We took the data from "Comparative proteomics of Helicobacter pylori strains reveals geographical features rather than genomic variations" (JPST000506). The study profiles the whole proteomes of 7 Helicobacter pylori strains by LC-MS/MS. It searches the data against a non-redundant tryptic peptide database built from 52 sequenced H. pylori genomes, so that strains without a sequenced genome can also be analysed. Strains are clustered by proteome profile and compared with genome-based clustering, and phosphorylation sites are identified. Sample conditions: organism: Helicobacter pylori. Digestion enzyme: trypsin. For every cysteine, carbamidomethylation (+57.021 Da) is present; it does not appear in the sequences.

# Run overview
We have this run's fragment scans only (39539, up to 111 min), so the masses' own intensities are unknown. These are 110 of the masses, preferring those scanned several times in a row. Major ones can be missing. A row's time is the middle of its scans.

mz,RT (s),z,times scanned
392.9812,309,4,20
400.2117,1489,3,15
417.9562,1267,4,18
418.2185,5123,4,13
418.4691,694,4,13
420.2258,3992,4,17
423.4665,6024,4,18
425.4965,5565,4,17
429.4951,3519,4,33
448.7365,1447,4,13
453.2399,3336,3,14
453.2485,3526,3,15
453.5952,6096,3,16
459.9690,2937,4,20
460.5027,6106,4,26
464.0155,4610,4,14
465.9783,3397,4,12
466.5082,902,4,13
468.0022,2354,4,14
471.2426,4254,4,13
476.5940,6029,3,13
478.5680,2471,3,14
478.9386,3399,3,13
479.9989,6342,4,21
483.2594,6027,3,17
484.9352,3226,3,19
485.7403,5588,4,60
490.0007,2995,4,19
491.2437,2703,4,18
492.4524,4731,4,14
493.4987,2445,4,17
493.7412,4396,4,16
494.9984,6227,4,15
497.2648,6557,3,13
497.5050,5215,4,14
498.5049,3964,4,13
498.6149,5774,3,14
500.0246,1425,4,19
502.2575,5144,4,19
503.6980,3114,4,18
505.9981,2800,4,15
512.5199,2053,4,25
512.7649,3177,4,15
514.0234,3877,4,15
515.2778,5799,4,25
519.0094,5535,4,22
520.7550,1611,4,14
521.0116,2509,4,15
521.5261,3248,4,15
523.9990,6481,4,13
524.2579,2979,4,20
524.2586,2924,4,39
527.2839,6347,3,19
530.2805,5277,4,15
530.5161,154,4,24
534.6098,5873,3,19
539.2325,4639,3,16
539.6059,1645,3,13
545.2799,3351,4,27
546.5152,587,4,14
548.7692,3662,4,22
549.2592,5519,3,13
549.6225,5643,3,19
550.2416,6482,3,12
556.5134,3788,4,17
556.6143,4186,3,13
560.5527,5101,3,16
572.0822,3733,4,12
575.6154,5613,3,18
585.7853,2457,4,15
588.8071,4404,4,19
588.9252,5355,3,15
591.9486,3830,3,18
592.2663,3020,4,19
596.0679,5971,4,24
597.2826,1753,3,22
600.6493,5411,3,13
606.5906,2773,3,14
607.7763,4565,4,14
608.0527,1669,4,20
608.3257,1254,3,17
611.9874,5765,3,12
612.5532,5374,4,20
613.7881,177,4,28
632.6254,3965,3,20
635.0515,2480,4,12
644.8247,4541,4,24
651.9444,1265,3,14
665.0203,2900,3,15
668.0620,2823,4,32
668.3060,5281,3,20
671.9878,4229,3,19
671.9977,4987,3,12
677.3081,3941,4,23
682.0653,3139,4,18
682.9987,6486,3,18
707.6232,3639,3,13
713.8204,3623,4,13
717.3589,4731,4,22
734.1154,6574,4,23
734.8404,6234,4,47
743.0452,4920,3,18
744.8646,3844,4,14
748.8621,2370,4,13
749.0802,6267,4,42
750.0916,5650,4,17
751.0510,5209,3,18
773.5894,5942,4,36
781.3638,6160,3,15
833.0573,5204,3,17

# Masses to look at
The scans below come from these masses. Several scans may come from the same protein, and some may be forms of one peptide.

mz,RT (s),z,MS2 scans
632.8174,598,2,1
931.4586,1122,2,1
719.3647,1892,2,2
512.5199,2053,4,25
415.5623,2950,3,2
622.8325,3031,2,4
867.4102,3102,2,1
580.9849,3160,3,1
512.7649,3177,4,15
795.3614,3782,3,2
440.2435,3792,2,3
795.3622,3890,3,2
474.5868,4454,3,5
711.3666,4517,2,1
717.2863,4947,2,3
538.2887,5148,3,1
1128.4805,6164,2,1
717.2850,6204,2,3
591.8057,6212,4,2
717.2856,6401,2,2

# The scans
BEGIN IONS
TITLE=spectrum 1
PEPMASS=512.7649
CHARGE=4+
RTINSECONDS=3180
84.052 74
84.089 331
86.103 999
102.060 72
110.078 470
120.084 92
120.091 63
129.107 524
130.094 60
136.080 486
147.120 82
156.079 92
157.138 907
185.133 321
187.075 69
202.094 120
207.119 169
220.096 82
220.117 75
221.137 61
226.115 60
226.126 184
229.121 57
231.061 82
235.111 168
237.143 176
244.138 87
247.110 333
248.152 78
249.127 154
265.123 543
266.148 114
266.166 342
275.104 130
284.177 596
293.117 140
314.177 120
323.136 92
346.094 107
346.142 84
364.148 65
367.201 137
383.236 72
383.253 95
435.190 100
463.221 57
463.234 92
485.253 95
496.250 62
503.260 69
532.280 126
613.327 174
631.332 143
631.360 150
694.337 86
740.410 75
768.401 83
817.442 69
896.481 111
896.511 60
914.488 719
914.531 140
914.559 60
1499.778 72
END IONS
Peak identities:
- y2, 284.177
- y3, 383.236
- y5, 631.360
- y6+++, 244.138
- y7, 817.442
- y8, 914.488
- y13, 1499.778
- b2, 185.133
- b3, 314.177
- y5-H2O, 613.327
- y8-H2O, 896.511
- a2, 157.138
- internal-EYA-H2O, 346.142
- internal-EYA, 364.148
- internal-YAID, 463.221
- internal-TFVH, 485.253
- internal-PSVTF, 532.280
Proposed peptide: AIEYAIDNDKPSVTFVHK isolated at M+1
Assignment confidence: possible, 45%
Other possibilities: AIEYAIDN[+0.9840]DKPSVTFVHK - possible, 40%
The extra dalton could be deamidation or an isotope peak.
Source protein: Isocitrate dehydrogenase [NADP] (icd, P56063)

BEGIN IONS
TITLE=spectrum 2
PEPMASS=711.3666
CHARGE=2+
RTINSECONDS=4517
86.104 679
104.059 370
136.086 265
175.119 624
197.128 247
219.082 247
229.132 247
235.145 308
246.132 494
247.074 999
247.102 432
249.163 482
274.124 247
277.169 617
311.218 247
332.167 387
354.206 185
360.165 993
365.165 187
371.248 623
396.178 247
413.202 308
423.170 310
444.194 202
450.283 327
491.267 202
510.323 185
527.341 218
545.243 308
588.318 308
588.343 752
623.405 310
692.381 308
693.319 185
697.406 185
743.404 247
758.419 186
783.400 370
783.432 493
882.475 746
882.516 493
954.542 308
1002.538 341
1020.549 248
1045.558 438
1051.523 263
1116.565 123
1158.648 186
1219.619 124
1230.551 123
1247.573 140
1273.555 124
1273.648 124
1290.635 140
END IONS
Peak identities:
- y1, 175.119
- y3, 371.248
- y4, 527.341
- y7++, 450.283
- y9++, 588.343
- b2, 247.074
- b3, 360.165
- b8, 1051.523
- y3-NH3, 354.206
- y4-NH3, 510.323
- y5-NH3, 623.405
- y6-NH3, 783.432
- y7-NH3, 882.516
- y8-NH3, 1045.558
- y9-NH3, 1158.648
- y10-NH3, 1273.648
- a2, 219.082
- a3, 332.167
- internal-PV, 197.128
- internal-CL-CO, 246.132
- internal-CL, 274.124
- internal-YVC, 423.170
Proposed peptide: MDLYVCLRPVR
Assignment confidence: confident, 99%
Source protein: Isocitrate dehydrogenase [NADP] (icd, P56063)

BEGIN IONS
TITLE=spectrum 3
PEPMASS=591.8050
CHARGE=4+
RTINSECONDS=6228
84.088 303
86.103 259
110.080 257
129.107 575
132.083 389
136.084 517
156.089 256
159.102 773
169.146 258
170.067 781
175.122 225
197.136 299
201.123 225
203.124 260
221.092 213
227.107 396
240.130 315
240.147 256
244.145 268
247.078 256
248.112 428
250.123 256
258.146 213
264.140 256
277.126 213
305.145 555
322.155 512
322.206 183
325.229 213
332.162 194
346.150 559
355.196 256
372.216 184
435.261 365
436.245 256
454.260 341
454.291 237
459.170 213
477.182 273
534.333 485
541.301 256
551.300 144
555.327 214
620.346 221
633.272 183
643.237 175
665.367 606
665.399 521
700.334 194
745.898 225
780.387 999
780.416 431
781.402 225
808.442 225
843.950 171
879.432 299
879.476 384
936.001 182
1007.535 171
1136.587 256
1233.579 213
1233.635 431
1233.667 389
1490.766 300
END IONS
Peak identities:
- y1, 175.122
- y3, 435.261
- y4, 534.333
- y5, 665.367
- y6, 780.416
- y7, 879.476
- y8, 1007.535
- y9, 1136.587
- y10, 1233.667
- y12, 1490.766
- y12++, 745.898
- y14++, 843.950
- y16++, 936.001
- y2-NH3, 305.145
- a2, 322.155
- internal-KEP, 355.196
- internal-PVKE, 454.260
- internal-PEKVDM, 700.334
Proposed peptide: WYGSPSPVKEPEKVDMVIFR
Assignment confidence: confident, 99%
Source protein: Isocitrate dehydrogenase [NADP] (icd, P56063) (or a close relative)

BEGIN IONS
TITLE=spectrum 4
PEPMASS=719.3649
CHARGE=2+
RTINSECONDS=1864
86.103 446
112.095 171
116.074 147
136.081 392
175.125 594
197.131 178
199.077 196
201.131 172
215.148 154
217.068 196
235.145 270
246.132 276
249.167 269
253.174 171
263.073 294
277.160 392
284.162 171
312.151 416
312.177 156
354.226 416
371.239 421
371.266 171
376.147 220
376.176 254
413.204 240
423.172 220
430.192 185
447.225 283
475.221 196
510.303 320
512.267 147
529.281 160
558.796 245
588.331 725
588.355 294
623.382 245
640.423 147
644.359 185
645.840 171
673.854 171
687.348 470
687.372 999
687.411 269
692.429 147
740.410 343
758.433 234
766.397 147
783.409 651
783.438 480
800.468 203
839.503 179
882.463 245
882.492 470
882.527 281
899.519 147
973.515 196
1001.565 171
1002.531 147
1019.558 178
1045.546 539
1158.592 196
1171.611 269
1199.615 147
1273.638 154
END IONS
Compared with scan 2, the neutral mass is about 16.00 Da heavier. Shared peaks include that scan's y1, y3 and y9++. Shifted by that mass: that scan's b2 to 263.073.
Peak identities:
- y1, 175.125
- y3, 371.239
- y5, 640.423
- y6, 800.468
- y7, 899.519
- y9++, 588.331
- y10++, 645.840
- b2, 263.073
- b3, 376.147
- y3-NH3, 354.226
- y4-NH3, 510.303
- y5-NH3, 623.382
- y6-NH3, 783.438
- y7-NH3, 882.492
- y8-NH3, 1045.546
- y10-NH3, 1273.638
- b3-CH4SO, 312.151
- b4-CH4SO, 475.221
- b10-CH4SO, 1199.615
- precursor-CH4SO++, 687.372
- internal-YVC, 423.172
Proposed peptide: M[+15.9949]DLYVCLRPVR
Assignment confidence: confident, 99%
Source protein: Isocitrate dehydrogenase [NADP] (icd, P56063)

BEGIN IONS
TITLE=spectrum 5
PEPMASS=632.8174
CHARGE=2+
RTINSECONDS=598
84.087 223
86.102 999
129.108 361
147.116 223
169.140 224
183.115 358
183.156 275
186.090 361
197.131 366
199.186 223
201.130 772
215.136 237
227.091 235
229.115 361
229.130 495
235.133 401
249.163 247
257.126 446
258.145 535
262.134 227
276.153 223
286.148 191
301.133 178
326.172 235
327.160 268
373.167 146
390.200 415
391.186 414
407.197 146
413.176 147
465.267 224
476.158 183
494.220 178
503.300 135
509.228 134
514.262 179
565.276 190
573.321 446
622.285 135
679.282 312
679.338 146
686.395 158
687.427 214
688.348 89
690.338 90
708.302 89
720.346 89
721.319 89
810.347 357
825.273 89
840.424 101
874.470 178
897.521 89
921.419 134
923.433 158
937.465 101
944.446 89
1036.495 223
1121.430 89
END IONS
Peak identities:
- y1, 147.116
- y2, 276.153
- y3, 407.197
- y4, 494.220
- y5, 565.276
- y6, 622.285
- y7, 679.282
- y8, 810.347
- y9, 923.433
- y10, 1036.495
- b2, 229.115
- y2-H2O, 258.145
- b9-H2O, 840.424
- a2, 201.130
- internal-GGA, 186.090
Proposed peptide: EVIIMGGASMEK
Assignment confidence: confident, 99%
Source protein: a variant or close relative of Coenzyme A biosynthesis bifunctional protein CoaBC (coaBC, A0ABD7CDD0)

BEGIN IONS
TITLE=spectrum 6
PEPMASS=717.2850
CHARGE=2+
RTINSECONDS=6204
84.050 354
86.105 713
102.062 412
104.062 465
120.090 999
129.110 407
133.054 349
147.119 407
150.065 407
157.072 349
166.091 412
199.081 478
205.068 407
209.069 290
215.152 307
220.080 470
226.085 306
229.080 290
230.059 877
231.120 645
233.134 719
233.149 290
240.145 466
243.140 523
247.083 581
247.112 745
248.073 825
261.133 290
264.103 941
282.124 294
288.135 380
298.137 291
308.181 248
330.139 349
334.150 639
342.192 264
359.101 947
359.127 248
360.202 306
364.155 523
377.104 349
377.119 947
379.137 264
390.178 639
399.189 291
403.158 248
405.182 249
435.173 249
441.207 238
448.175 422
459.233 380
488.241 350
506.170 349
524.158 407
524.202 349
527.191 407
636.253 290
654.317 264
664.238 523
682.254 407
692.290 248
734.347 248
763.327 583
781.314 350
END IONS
Peak identities:
- y1, 150.065
- y2, 264.103
- b2, 248.073
- b3, 377.119
- b4, 524.202
- b6, 682.254
- b7, 781.314
- y2-NH3, 247.083
- y5-NH3, 636.253
- y6-H2O, 734.347
- b2-H2O, 230.059
- b3-H2O, 359.101
- b4-H2O, 506.170
- b6-H2O, 664.238
- b7-H2O, 763.327
- a2, 220.080
- internal-SVM[+15.9949], 334.150
- internal-VM[+15.9949]I, 360.202
- internal-SEF, 364.155
- internal-M[+15.9949]IE, 390.178
- internal-ASVM[+15.9949], 405.182
Proposed peptide: CSEFASVM[+15.9949]IENM
Assignment confidence: confident, 99%
Source protein: Isocitrate dehydrogenase [NADP] (icd, P56063)

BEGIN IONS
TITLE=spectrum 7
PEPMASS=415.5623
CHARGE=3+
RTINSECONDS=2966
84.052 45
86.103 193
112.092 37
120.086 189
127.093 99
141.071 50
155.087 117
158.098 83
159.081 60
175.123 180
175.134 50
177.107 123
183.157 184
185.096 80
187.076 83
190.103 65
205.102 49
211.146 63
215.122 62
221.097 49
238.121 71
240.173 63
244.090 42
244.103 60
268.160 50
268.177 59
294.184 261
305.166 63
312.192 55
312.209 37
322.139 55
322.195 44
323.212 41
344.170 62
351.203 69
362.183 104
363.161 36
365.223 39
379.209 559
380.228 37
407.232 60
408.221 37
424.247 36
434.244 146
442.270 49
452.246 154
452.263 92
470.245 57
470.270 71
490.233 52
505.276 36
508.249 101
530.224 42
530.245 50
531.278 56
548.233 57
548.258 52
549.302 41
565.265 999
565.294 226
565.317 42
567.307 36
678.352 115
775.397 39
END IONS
Peak identities:
- y1, 175.123
- y2, 322.195
- y3, 379.209
- y3++, 190.103
- y4, 508.249
- y5, 565.265
- y6, 678.352
- y7, 775.397
- b2, 155.087
- b3, 268.160
- b5, 470.270
- b6, 567.307
- y1-NH3, 158.098
- y2-NH3, 305.166
- y3-NH3, 362.183
- y4-H2O, 490.233
- y5-NH3, 548.258
- b4-H2O, 351.203
- b5-H2O, 452.246
- b6-H2O, 549.302
- a3, 240.173
- a5, 442.270
- internal-PL, 211.146
- internal-GEG, 244.090
- internal-PLT-H2O, 294.184
- internal-PLT, 312.192
Proposed peptide: GPLTTPIGEGFR
Assignment confidence: confident, 99%
Source protein: Isocitrate dehydrogenase [NADP] (icd, P56063)

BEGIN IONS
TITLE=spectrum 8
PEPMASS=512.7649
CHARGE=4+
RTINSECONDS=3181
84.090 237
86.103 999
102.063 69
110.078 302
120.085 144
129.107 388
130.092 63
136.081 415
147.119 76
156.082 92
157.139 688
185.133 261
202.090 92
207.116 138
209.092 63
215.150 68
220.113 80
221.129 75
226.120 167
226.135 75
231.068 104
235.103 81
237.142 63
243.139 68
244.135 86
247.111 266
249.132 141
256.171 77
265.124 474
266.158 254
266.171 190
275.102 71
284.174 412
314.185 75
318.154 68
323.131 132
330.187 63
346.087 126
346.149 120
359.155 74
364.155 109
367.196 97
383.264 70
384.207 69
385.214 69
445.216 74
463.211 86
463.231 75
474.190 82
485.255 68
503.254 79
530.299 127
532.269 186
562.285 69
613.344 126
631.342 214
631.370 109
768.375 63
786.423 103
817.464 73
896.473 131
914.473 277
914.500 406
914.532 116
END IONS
Peak identities:
- y1, 147.119
- y2, 284.174
- y4, 530.299
- y5, 631.370
- y7, 817.464
- y8, 914.500
- b2, 185.133
- b3, 314.185
- y1-NH3, 130.092
- y5-H2O, 613.344
- y8-H2O, 896.473
- a2, 157.139
- internal-EYA-H2O, 346.149
- internal-EYA, 364.155
- internal-FVH, 384.207
- internal-PSVT, 385.214
- internal-TFVH, 485.255
- internal-PSVTFV, 631.342
Proposed peptide: AIEYAIDNDKPSVTFVHK isolated at M+1
Assignment confidence: possible, 60%
Other possibilities: AIEYAIDN[+0.9840]DKPSVTFVHK - unlikely, 25%
The extra dalton could be deamidation or an isotope peak.
Source protein: Isocitrate dehydrogenase [NADP] (icd, P56063)

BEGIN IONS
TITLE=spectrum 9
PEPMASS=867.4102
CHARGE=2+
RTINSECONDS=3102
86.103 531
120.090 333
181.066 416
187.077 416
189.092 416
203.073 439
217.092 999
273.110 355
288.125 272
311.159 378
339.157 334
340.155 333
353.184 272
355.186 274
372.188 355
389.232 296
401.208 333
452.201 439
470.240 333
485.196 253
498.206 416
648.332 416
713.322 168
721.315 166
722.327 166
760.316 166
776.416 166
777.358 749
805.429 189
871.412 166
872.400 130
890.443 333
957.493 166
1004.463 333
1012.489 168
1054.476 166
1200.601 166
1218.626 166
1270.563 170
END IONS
Peak identities:
- y6, 777.358
- y7, 890.443
- y10, 1218.626
- b9, 957.493
- y3-NH3, 372.188
- y10-H2O, 1200.601
- a2, 189.092
- internal-GET, 288.125
- internal-IGET, 401.208
Proposed peptide: SEIGETLNIECVQNK
Assignment confidence: possible, 45%
Other possibilities: SELGETLNIECVQNK - possible, 45%
The I/L forms fit the peaks equally well.
Source protein: Coenzyme A biosynthesis bifunctional protein CoaBC (coaBC, A0ABD7CDD0)

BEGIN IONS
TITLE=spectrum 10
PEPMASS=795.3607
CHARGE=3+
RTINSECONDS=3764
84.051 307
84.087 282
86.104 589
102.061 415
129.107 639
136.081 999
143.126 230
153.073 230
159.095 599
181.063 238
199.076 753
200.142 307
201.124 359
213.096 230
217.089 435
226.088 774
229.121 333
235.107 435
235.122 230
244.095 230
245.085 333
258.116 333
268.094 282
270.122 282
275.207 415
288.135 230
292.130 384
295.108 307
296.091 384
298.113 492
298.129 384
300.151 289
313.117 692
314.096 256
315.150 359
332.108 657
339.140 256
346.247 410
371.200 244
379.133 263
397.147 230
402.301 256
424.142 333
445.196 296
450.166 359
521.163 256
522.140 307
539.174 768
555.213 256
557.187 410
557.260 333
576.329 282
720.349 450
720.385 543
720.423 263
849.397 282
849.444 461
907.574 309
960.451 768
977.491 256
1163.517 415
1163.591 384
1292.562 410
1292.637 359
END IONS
Peak identities:
- y2, 275.207
- y3, 346.247
- y5, 576.329
- y7, 720.385
- y8, 849.444
- y9, 977.491
- y10, 1163.591
- y11, 1292.637
- b2, 244.095
- y9-NH3, 960.451
- b2-H2O, 226.088
- b3-H2O, 313.117
- b3-NH3, 314.096
- b5-H2O, 557.187
- internal-YAG, 292.130
- internal-SED, 332.108
- internal-AGIE, 371.200
- internal-SEDI, 445.196
- imm. W, 159.095
Proposed peptide: ENSEDIYAGIEWQEGSTEAKK
Assignment confidence: probable, 90%
Source protein: a variant or close relative of Isocitrate dehydrogenase [NADP] (icd, P56063)

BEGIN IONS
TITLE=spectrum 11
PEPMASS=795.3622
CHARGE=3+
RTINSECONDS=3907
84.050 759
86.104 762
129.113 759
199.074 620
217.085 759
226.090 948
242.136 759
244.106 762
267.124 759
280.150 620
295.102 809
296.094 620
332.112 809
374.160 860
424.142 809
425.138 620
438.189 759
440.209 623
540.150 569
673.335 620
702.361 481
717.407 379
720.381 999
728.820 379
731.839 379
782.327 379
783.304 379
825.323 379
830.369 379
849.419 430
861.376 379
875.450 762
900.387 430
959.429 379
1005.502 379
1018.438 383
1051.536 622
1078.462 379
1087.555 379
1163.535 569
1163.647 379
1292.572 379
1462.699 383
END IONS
Peak identities:
- y7, 720.381
- y8, 849.419
- y10, 1163.535
- y11, 1292.572
- y13, 1462.699
- y13++, 731.839
- y5-NH3++, 280.150
- y7-H2O, 702.361
- y9-H2O, 959.429
- y18-H2O++, 1018.438
- b2-H2O, 226.090
Proposed peptide: ENSEDIYAGIEWQEGSTEAKK
Assignment confidence: probable, 90%
Source protein: a variant or close relative of Isocitrate dehydrogenase [NADP] (icd, P56063)

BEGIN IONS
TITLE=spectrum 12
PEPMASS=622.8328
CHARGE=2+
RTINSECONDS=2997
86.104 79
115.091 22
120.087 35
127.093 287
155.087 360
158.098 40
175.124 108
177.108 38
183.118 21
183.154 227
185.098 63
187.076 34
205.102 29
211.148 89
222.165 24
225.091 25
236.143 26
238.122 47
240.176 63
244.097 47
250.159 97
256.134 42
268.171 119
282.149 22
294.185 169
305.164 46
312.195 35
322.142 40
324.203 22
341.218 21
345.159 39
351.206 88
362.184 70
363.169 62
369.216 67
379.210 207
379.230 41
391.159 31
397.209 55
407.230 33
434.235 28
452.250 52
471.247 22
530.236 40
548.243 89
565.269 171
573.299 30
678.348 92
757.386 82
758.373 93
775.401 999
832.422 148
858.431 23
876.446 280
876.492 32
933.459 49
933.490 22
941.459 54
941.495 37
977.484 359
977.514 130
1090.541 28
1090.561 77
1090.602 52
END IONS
Same neutral mass as scan 7, in a different charge state. The peaks in common include that scan's b2, y1, y3, y5, y6 and y7.
Peak identities:
- y1, 175.124
- y3, 379.210
- y5, 565.269
- y6, 678.348
- y7, 775.401
- y8, 876.446
- y9, 977.514
- y10, 1090.602
- b2, 155.087
- b3, 268.171
- b4, 369.216
- y1-NH3, 158.098
- y2-NH3, 305.164
- y3-NH3, 362.184
- y5-NH3, 548.243
- y7-H2O, 757.386
- y7-NH3, 758.373
- y8-H2O, 858.431
- b3-H2O, 250.159
- b4-H2O, 351.206
- b5-H2O, 452.250
- a3, 240.176
- a4, 341.218
- internal-GF-CO, 177.108
- internal-PL-CO, 183.154
- internal-GE, 187.076
- internal-GF, 205.102
- internal-PL, 211.148
- internal-GEG, 244.097
- internal-PLT-H2O, 294.185
- internal-PLT, 312.195
- internal-GEGF, 391.159
- internal-PIGE, 397.209
Proposed peptide: GPLTTPIGEGFR
Assignment confidence: confident, 99%
Source protein: Isocitrate dehydrogenase [NADP] (icd, P56063)

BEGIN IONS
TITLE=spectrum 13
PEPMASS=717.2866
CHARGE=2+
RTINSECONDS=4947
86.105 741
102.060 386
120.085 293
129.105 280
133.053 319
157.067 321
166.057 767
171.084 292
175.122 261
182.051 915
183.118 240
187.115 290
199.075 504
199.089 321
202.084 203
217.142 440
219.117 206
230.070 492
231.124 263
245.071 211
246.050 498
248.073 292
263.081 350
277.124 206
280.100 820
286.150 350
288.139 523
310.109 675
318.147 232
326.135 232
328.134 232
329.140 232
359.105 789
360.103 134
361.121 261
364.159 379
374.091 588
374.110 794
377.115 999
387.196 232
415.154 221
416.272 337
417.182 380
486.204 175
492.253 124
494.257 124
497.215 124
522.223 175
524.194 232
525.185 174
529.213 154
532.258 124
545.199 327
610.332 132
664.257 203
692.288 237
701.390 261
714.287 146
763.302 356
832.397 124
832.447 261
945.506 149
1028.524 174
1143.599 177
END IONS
Same precursor as scan 6, but 21 min earlier. A modification may sit on another residue here, which would move the fragments between the two sites. Shared peaks include that scan's b2, b3 and b4.
Peak identities:
- y1, 166.057
- y2, 280.100
- y4, 522.223
- b2, 248.073
- b3, 377.115
- b4, 524.194
- y2-NH3, 263.081
- b2-H2O, 230.070
- b3-H2O, 359.105
- b6-H2O, 664.257
- b7-H2O, 763.302
- internal-SVM, 318.147
- internal-SEF, 364.159
- imm. F, 120.085
- b3-H2O isotope, 360.103
Proposed peptide: CSEFASVMIENM[+15.9949]
Assignment confidence: confident, 99%
Source protein: Isocitrate dehydrogenase [NADP] (icd, P56063)

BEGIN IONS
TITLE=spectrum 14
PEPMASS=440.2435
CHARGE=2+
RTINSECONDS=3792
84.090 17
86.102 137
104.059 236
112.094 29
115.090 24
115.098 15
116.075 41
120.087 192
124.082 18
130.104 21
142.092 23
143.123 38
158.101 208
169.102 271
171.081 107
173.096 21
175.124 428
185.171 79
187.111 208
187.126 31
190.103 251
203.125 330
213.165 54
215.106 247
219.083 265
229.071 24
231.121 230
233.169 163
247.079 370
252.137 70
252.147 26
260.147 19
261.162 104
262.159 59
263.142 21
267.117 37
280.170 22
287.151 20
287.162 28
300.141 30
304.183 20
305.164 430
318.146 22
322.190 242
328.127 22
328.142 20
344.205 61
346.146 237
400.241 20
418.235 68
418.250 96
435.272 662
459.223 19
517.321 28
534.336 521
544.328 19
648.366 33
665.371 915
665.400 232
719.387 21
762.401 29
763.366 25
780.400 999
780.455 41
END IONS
Against scan 3, the neutral mass is about 1484.72 Da lighter. The peaks in common include that scan's y1, y3, y4, y5 and y6.
Peak identities:
- y1, 175.124
- y2, 322.190
- y3, 435.272
- y4, 534.336
- y5, 665.371
- y6, 780.400
- b2, 215.106
- b3, 346.146
- y2-H2O, 304.183
- y2-NH3, 305.164
- y3-NH3, 418.250
- y4-NH3, 517.321
- y5-NH3, 648.366
- y6-H2O, 762.401
- y6-NH3, 763.366
- b3-H2O, 328.127
- a2, 187.111
- a3, 318.146
- internal-MV-CO, 203.125
- internal-VI, 213.165
- internal-DM-CO, 219.083
- internal-MV, 231.121
- internal-IF-CO, 233.169
- internal-DM, 247.079
- internal-IF, 261.162
- internal-MVI, 344.205
- internal-DMVI, 459.223
Proposed peptide: VDMVIFR
Assignment confidence: confident, 99%
Source protein: Isocitrate dehydrogenase [NADP] (icd, P56063)

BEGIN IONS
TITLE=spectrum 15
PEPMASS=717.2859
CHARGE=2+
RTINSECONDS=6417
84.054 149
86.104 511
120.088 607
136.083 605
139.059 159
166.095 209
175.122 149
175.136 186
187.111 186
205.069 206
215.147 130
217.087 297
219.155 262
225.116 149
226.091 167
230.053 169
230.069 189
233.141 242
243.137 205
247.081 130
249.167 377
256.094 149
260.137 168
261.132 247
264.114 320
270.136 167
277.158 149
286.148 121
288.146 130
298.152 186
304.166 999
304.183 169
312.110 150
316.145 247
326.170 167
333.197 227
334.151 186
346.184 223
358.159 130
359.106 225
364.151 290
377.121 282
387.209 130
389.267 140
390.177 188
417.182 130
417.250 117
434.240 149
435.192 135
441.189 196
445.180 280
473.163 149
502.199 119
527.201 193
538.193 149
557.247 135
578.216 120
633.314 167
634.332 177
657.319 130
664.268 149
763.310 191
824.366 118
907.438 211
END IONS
Peak identities:
- b3, 377.121
- y2-NH3, 247.081
- b2-H2O, 230.053
- b3-H2O, 359.106
- b7-H2O, 763.310
Proposed peptide: CSEFASVM[+15.9949]IENM
Assignment confidence: possible, 60%
Source protein: Isocitrate dehydrogenase [NADP] (icd, P56063), if the peptide is right

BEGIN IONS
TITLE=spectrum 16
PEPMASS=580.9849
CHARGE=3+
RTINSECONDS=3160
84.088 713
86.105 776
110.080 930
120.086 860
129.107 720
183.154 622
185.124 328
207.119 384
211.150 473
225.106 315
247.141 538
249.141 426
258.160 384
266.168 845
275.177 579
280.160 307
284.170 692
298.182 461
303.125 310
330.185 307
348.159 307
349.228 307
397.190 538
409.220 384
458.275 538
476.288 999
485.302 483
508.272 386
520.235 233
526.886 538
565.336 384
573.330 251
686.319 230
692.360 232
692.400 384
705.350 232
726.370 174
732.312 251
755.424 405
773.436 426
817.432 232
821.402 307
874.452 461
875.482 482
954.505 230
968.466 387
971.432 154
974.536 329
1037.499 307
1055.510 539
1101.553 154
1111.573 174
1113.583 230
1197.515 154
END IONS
Peak identities:
- y2, 284.170
- y4, 508.272
- y6, 692.400
- y7, 821.402
- y8, 968.466
- y9, 1055.510
- b4, 476.288
- b5, 573.330
- b7, 773.436
- y9-H2O, 1037.499
- b2-H2O, 258.160
- b4-H2O, 458.275
- b7-H2O, 755.424
- internal-ALSH, 409.220
Proposed peptide: KFVTPLSFEALSHHK
Assignment confidence: confident, 99%
Source protein: Coenzyme A biosynthesis bifunctional protein CoaBC (coaBC, A0ABD7CDD0)

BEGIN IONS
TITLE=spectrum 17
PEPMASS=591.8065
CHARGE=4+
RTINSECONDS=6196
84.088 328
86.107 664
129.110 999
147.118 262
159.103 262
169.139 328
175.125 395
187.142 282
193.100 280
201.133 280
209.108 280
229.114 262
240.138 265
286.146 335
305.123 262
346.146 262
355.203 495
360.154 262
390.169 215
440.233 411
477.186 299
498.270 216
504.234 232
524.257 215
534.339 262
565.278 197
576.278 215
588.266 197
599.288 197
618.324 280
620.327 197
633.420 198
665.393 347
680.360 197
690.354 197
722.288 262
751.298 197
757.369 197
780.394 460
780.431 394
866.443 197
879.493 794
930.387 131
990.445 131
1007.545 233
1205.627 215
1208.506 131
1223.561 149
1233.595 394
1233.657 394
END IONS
Same precursor as scan 3. The peaks in common include that scan's y1, y4, y7, y8 and y10.
Peak identities:
- y1, 175.125
- y4, 534.339
- y5, 665.393
- y6, 780.394
- y7, 879.493
- y7++, 440.233
- y8, 1007.545
- y10, 1233.657
- internal-VDM, 346.146
- internal-PVKEPE, 680.360
- imm. R, 129.110
Proposed peptide: WYGSPSPVKEPEKVDMVIFR
Assignment confidence: probable, 90%
Source protein: Isocitrate dehydrogenase [NADP] (icd, P56063) (or a close relative)

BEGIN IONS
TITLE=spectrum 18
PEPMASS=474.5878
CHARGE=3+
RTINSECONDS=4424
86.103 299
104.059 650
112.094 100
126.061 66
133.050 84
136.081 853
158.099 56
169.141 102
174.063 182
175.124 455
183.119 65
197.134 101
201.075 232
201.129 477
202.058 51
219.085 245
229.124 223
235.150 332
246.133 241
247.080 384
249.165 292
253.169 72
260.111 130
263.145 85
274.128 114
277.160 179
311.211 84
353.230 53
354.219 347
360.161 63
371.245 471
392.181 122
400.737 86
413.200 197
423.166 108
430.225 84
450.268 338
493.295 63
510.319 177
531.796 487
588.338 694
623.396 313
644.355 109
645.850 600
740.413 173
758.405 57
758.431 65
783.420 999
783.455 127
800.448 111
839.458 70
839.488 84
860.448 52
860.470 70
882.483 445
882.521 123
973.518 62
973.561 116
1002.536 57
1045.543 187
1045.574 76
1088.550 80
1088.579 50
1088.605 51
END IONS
Same neutral mass as scan 2, in a different charge state, but 2 min earlier. Recurring here: that scan's b2, b3, y1, y3 and y9++.
Peak identities:
- y1, 175.124
- y3, 371.245
- y6, 800.448
- y6++, 400.737
- y7++, 450.268
- y8++, 531.796
- y9++, 588.338
- y10++, 645.850
- b2, 247.080
- b3, 360.161
- y1-NH3, 158.099
- y3-H2O, 353.230
- y3-NH3, 354.219
- y4-NH3, 510.319
- y5-NH3, 623.396
- y6-NH3, 783.420
- y7-NH3, 882.483
- y8-NH3, 1045.574
- a2, 219.085
- internal-PV, 197.134
- internal-DL, 229.124
- internal-YV-CO, 235.150
- internal-CL-CO, 246.133
- internal-LY-CO, 249.165
- internal-VC, 260.111
- internal-YV, 263.145
- internal-CL, 274.128
- internal-LY, 277.160
- internal-DLY, 392.181
- internal-YVC, 423.166
- internal-CLR, 430.225
Proposed peptide: MDLYVCLRPVR
Assignment confidence: confident, 99%
Source protein: Isocitrate dehydrogenase [NADP] (icd, P56063)

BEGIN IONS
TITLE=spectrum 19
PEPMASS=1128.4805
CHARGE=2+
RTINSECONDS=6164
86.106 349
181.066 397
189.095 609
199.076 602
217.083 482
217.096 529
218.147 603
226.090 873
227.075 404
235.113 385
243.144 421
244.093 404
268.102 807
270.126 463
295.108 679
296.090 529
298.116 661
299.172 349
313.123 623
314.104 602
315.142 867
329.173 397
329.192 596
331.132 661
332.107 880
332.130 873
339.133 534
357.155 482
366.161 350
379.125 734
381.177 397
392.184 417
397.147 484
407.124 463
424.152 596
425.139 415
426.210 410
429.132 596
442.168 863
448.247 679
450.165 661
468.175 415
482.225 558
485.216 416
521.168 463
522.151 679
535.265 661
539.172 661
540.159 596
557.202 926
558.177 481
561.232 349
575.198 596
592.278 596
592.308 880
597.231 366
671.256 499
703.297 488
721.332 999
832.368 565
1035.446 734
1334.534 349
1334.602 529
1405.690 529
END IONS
Peak identities:
- y2, 218.147
- y4, 448.247
- y5, 535.265
- y6, 592.308
- y7, 721.332
- y9, 1035.446
- y12, 1334.602
- y13, 1405.690
- b2, 244.093
- b3, 331.132
- b5, 575.198
- y3-H2O, 329.173
- y8-NH3, 832.368
- b2-H2O, 226.090
- b2-NH3, 227.075
- b3-H2O, 313.123
- b3-NH3, 314.104
- b4-H2O, 442.168
- b5-H2O, 557.202
- b5-NH3, 558.177
- b6-NH3, 671.256
- internal-SED, 332.107
- internal-DIY, 392.184
Proposed peptide: ENSEDIYAGIEWQEGSTEAK
Assignment confidence: confident, 99%
Source protein: a variant or close relative of Isocitrate dehydrogenase [NADP] (icd, P56063)

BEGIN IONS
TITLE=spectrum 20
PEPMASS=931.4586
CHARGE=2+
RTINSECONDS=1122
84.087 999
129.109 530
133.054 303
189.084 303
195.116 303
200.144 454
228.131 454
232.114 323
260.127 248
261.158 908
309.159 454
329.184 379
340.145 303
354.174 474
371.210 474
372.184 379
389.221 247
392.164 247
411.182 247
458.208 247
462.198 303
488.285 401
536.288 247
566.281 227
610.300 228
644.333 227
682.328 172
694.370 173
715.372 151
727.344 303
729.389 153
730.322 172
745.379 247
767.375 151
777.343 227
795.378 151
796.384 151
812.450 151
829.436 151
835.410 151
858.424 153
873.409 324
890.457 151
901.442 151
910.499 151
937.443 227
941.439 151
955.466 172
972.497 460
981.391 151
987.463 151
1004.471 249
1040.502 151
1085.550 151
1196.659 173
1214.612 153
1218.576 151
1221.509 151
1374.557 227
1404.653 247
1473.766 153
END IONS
Peak identities:
- y2, 261.158
- y3, 389.221
- y4, 488.285
- y6, 777.343
- y7, 890.457
- y8, 1004.471
- y10, 1218.576
- y12, 1404.653
- b6, 644.333
- b7, 745.379
- b8, 858.424
- b9, 972.497
- b10, 1085.550
- b11, 1214.612
- b13, 1473.766
- y3-NH3, 372.184
- y7-NH3, 873.409
- y8-NH3, 987.463
- b7-H2O, 727.344
- b9-NH3, 955.466
- b11-H2O, 1196.659
- internal-TLN, 329.184
Proposed peptide: KSEIGETLNIECVQNK
Assignment confidence: possible, 50%
Other possibilities: KSELGETLNIECVQNK - possible, 50%
The I/L forms fit the peaks equally well.
Source protein: Coenzyme A biosynthesis bifunctional protein CoaBC (coaBC, A0ABD7CDD0)

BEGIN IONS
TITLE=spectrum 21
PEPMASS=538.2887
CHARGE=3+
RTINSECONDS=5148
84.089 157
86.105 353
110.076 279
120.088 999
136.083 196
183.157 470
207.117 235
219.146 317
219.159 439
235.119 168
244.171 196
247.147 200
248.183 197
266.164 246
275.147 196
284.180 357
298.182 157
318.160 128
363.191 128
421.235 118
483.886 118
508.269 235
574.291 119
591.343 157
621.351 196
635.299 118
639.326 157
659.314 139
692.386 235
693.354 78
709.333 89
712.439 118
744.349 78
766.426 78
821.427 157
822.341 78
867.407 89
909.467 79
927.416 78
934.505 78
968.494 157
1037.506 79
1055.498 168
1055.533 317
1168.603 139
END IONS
Compared with scan 16, the neutral mass is about 128.09 Da lighter. The peaks in common include that scan's y4, y6 and y9.
Peak identities:
- y2, 284.180
- y3, 421.235
- y4, 508.269
- y5, 621.351
- y6, 692.386
- y7, 821.427
- y8, 968.494
- y9, 1055.533
- y10, 1168.603
- b2, 247.147
- y2-H2O, 266.164
- y9-H2O, 1037.506
- a2, 219.146
- internal-VTP, 298.182
- internal-PLSFE, 574.291
Proposed peptide: FVTPLSFEALSHHK
Assignment confidence: confident, 99%
Source protein: Coenzyme A biosynthesis bifunctional protein CoaBC (coaBC, A0ABD7CDD0)

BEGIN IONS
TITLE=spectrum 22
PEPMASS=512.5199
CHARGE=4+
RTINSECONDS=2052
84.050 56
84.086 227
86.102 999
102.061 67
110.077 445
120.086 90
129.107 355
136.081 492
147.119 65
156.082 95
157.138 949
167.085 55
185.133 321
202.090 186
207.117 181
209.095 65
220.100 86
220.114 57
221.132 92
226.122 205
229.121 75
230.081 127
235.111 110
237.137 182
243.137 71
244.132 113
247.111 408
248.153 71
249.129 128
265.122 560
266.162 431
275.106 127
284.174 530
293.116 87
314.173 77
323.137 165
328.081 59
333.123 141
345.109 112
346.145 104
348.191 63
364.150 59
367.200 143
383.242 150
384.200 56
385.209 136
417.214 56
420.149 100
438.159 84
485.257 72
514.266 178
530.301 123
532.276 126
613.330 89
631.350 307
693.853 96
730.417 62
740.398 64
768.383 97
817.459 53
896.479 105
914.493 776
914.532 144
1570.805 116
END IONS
Peak identities:
- y2, 284.174
- y3, 383.242
- y4, 530.301
- y5, 631.350
- y6, 730.417
- y7, 817.459
- y8, 914.493
- y12++, 693.853
- y14, 1570.805
- b2, 185.133
- b3, 314.173
- y2-H2O, 266.162
- y5-H2O, 613.330
- y8-H2O, 896.479
- a2, 157.138
- internal-DND, 345.109
- internal-EYA-H2O, 346.145
- internal-YAI, 348.191
- internal-EYA, 364.150
- internal-FVH, 384.200
- internal-PSVT, 385.209
- internal-TFVH, 485.257
- internal-PSVTF, 532.276
Proposed peptide: AIEYAIDNDKPSVTFVHK
Assignment confidence: confident, 98%
Source protein: Isocitrate dehydrogenase [NADP] (icd, P56063)

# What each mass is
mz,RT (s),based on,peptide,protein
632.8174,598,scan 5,EVIIMGGASMEK,a variant or close relative of coaBC
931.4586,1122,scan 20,KSEIGETLNIECVQNK (I or L uncertain),coaBC
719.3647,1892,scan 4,M[+15.9949]DLYVCLRPVR,icd
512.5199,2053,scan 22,AIEYAIDNDKPSVTFVHK,icd
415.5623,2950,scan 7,GPLTTPIGEGFR,icd
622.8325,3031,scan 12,GPLTTPIGEGFR,icd
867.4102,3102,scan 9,SEIGETLNIECVQNK (I or L uncertain),coaBC
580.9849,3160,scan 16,KFVTPLSFEALSHHK,coaBC
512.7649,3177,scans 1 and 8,AIEYAIDNDKPSVTFVHK isolated at M+1 (uncertain),icd
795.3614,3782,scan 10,ENSEDIYAGIEWQEGSTEAKK,a variant or close relative of icd
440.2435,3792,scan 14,VDMVIFR,icd
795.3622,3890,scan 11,ENSEDIYAGIEWQEGSTEAKK,a variant or close relative of icd
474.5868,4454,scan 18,MDLYVCLRPVR,icd
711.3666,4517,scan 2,MDLYVCLRPVR,icd
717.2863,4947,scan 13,CSEFASVMIENM[+15.9949],icd
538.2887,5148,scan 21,FVTPLSFEALSHHK,coaBC
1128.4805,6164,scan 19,ENSEDIYAGIEWQEGSTEAK,a variant or close relative of icd
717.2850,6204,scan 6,CSEFASVM[+15.9949]IENM,icd
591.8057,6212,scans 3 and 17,WYGSPSPVKEPEKVDMVIFR,icd (or a close relative)
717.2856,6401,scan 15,CSEFASVM[+15.9949]IENM (uncertain),"icd, if the peptide is right"

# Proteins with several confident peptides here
- Scans 1, 2, 3, 4, 6, 7, 8, 10, 11, 12, 13, 14, 17, 18, 19 and 22: 8 peptides of Isocitrate dehydrogenase [NADP] (icd, P56063) or of its close relatives. Scan 15 may belong here too.
- Scans 5, 9, 16, 20 and 21: 5 peptides of Coenzyme A biosynthesis bifunctional protein CoaBC (coaBC, A0ABD7CDD0) or of its close relatives.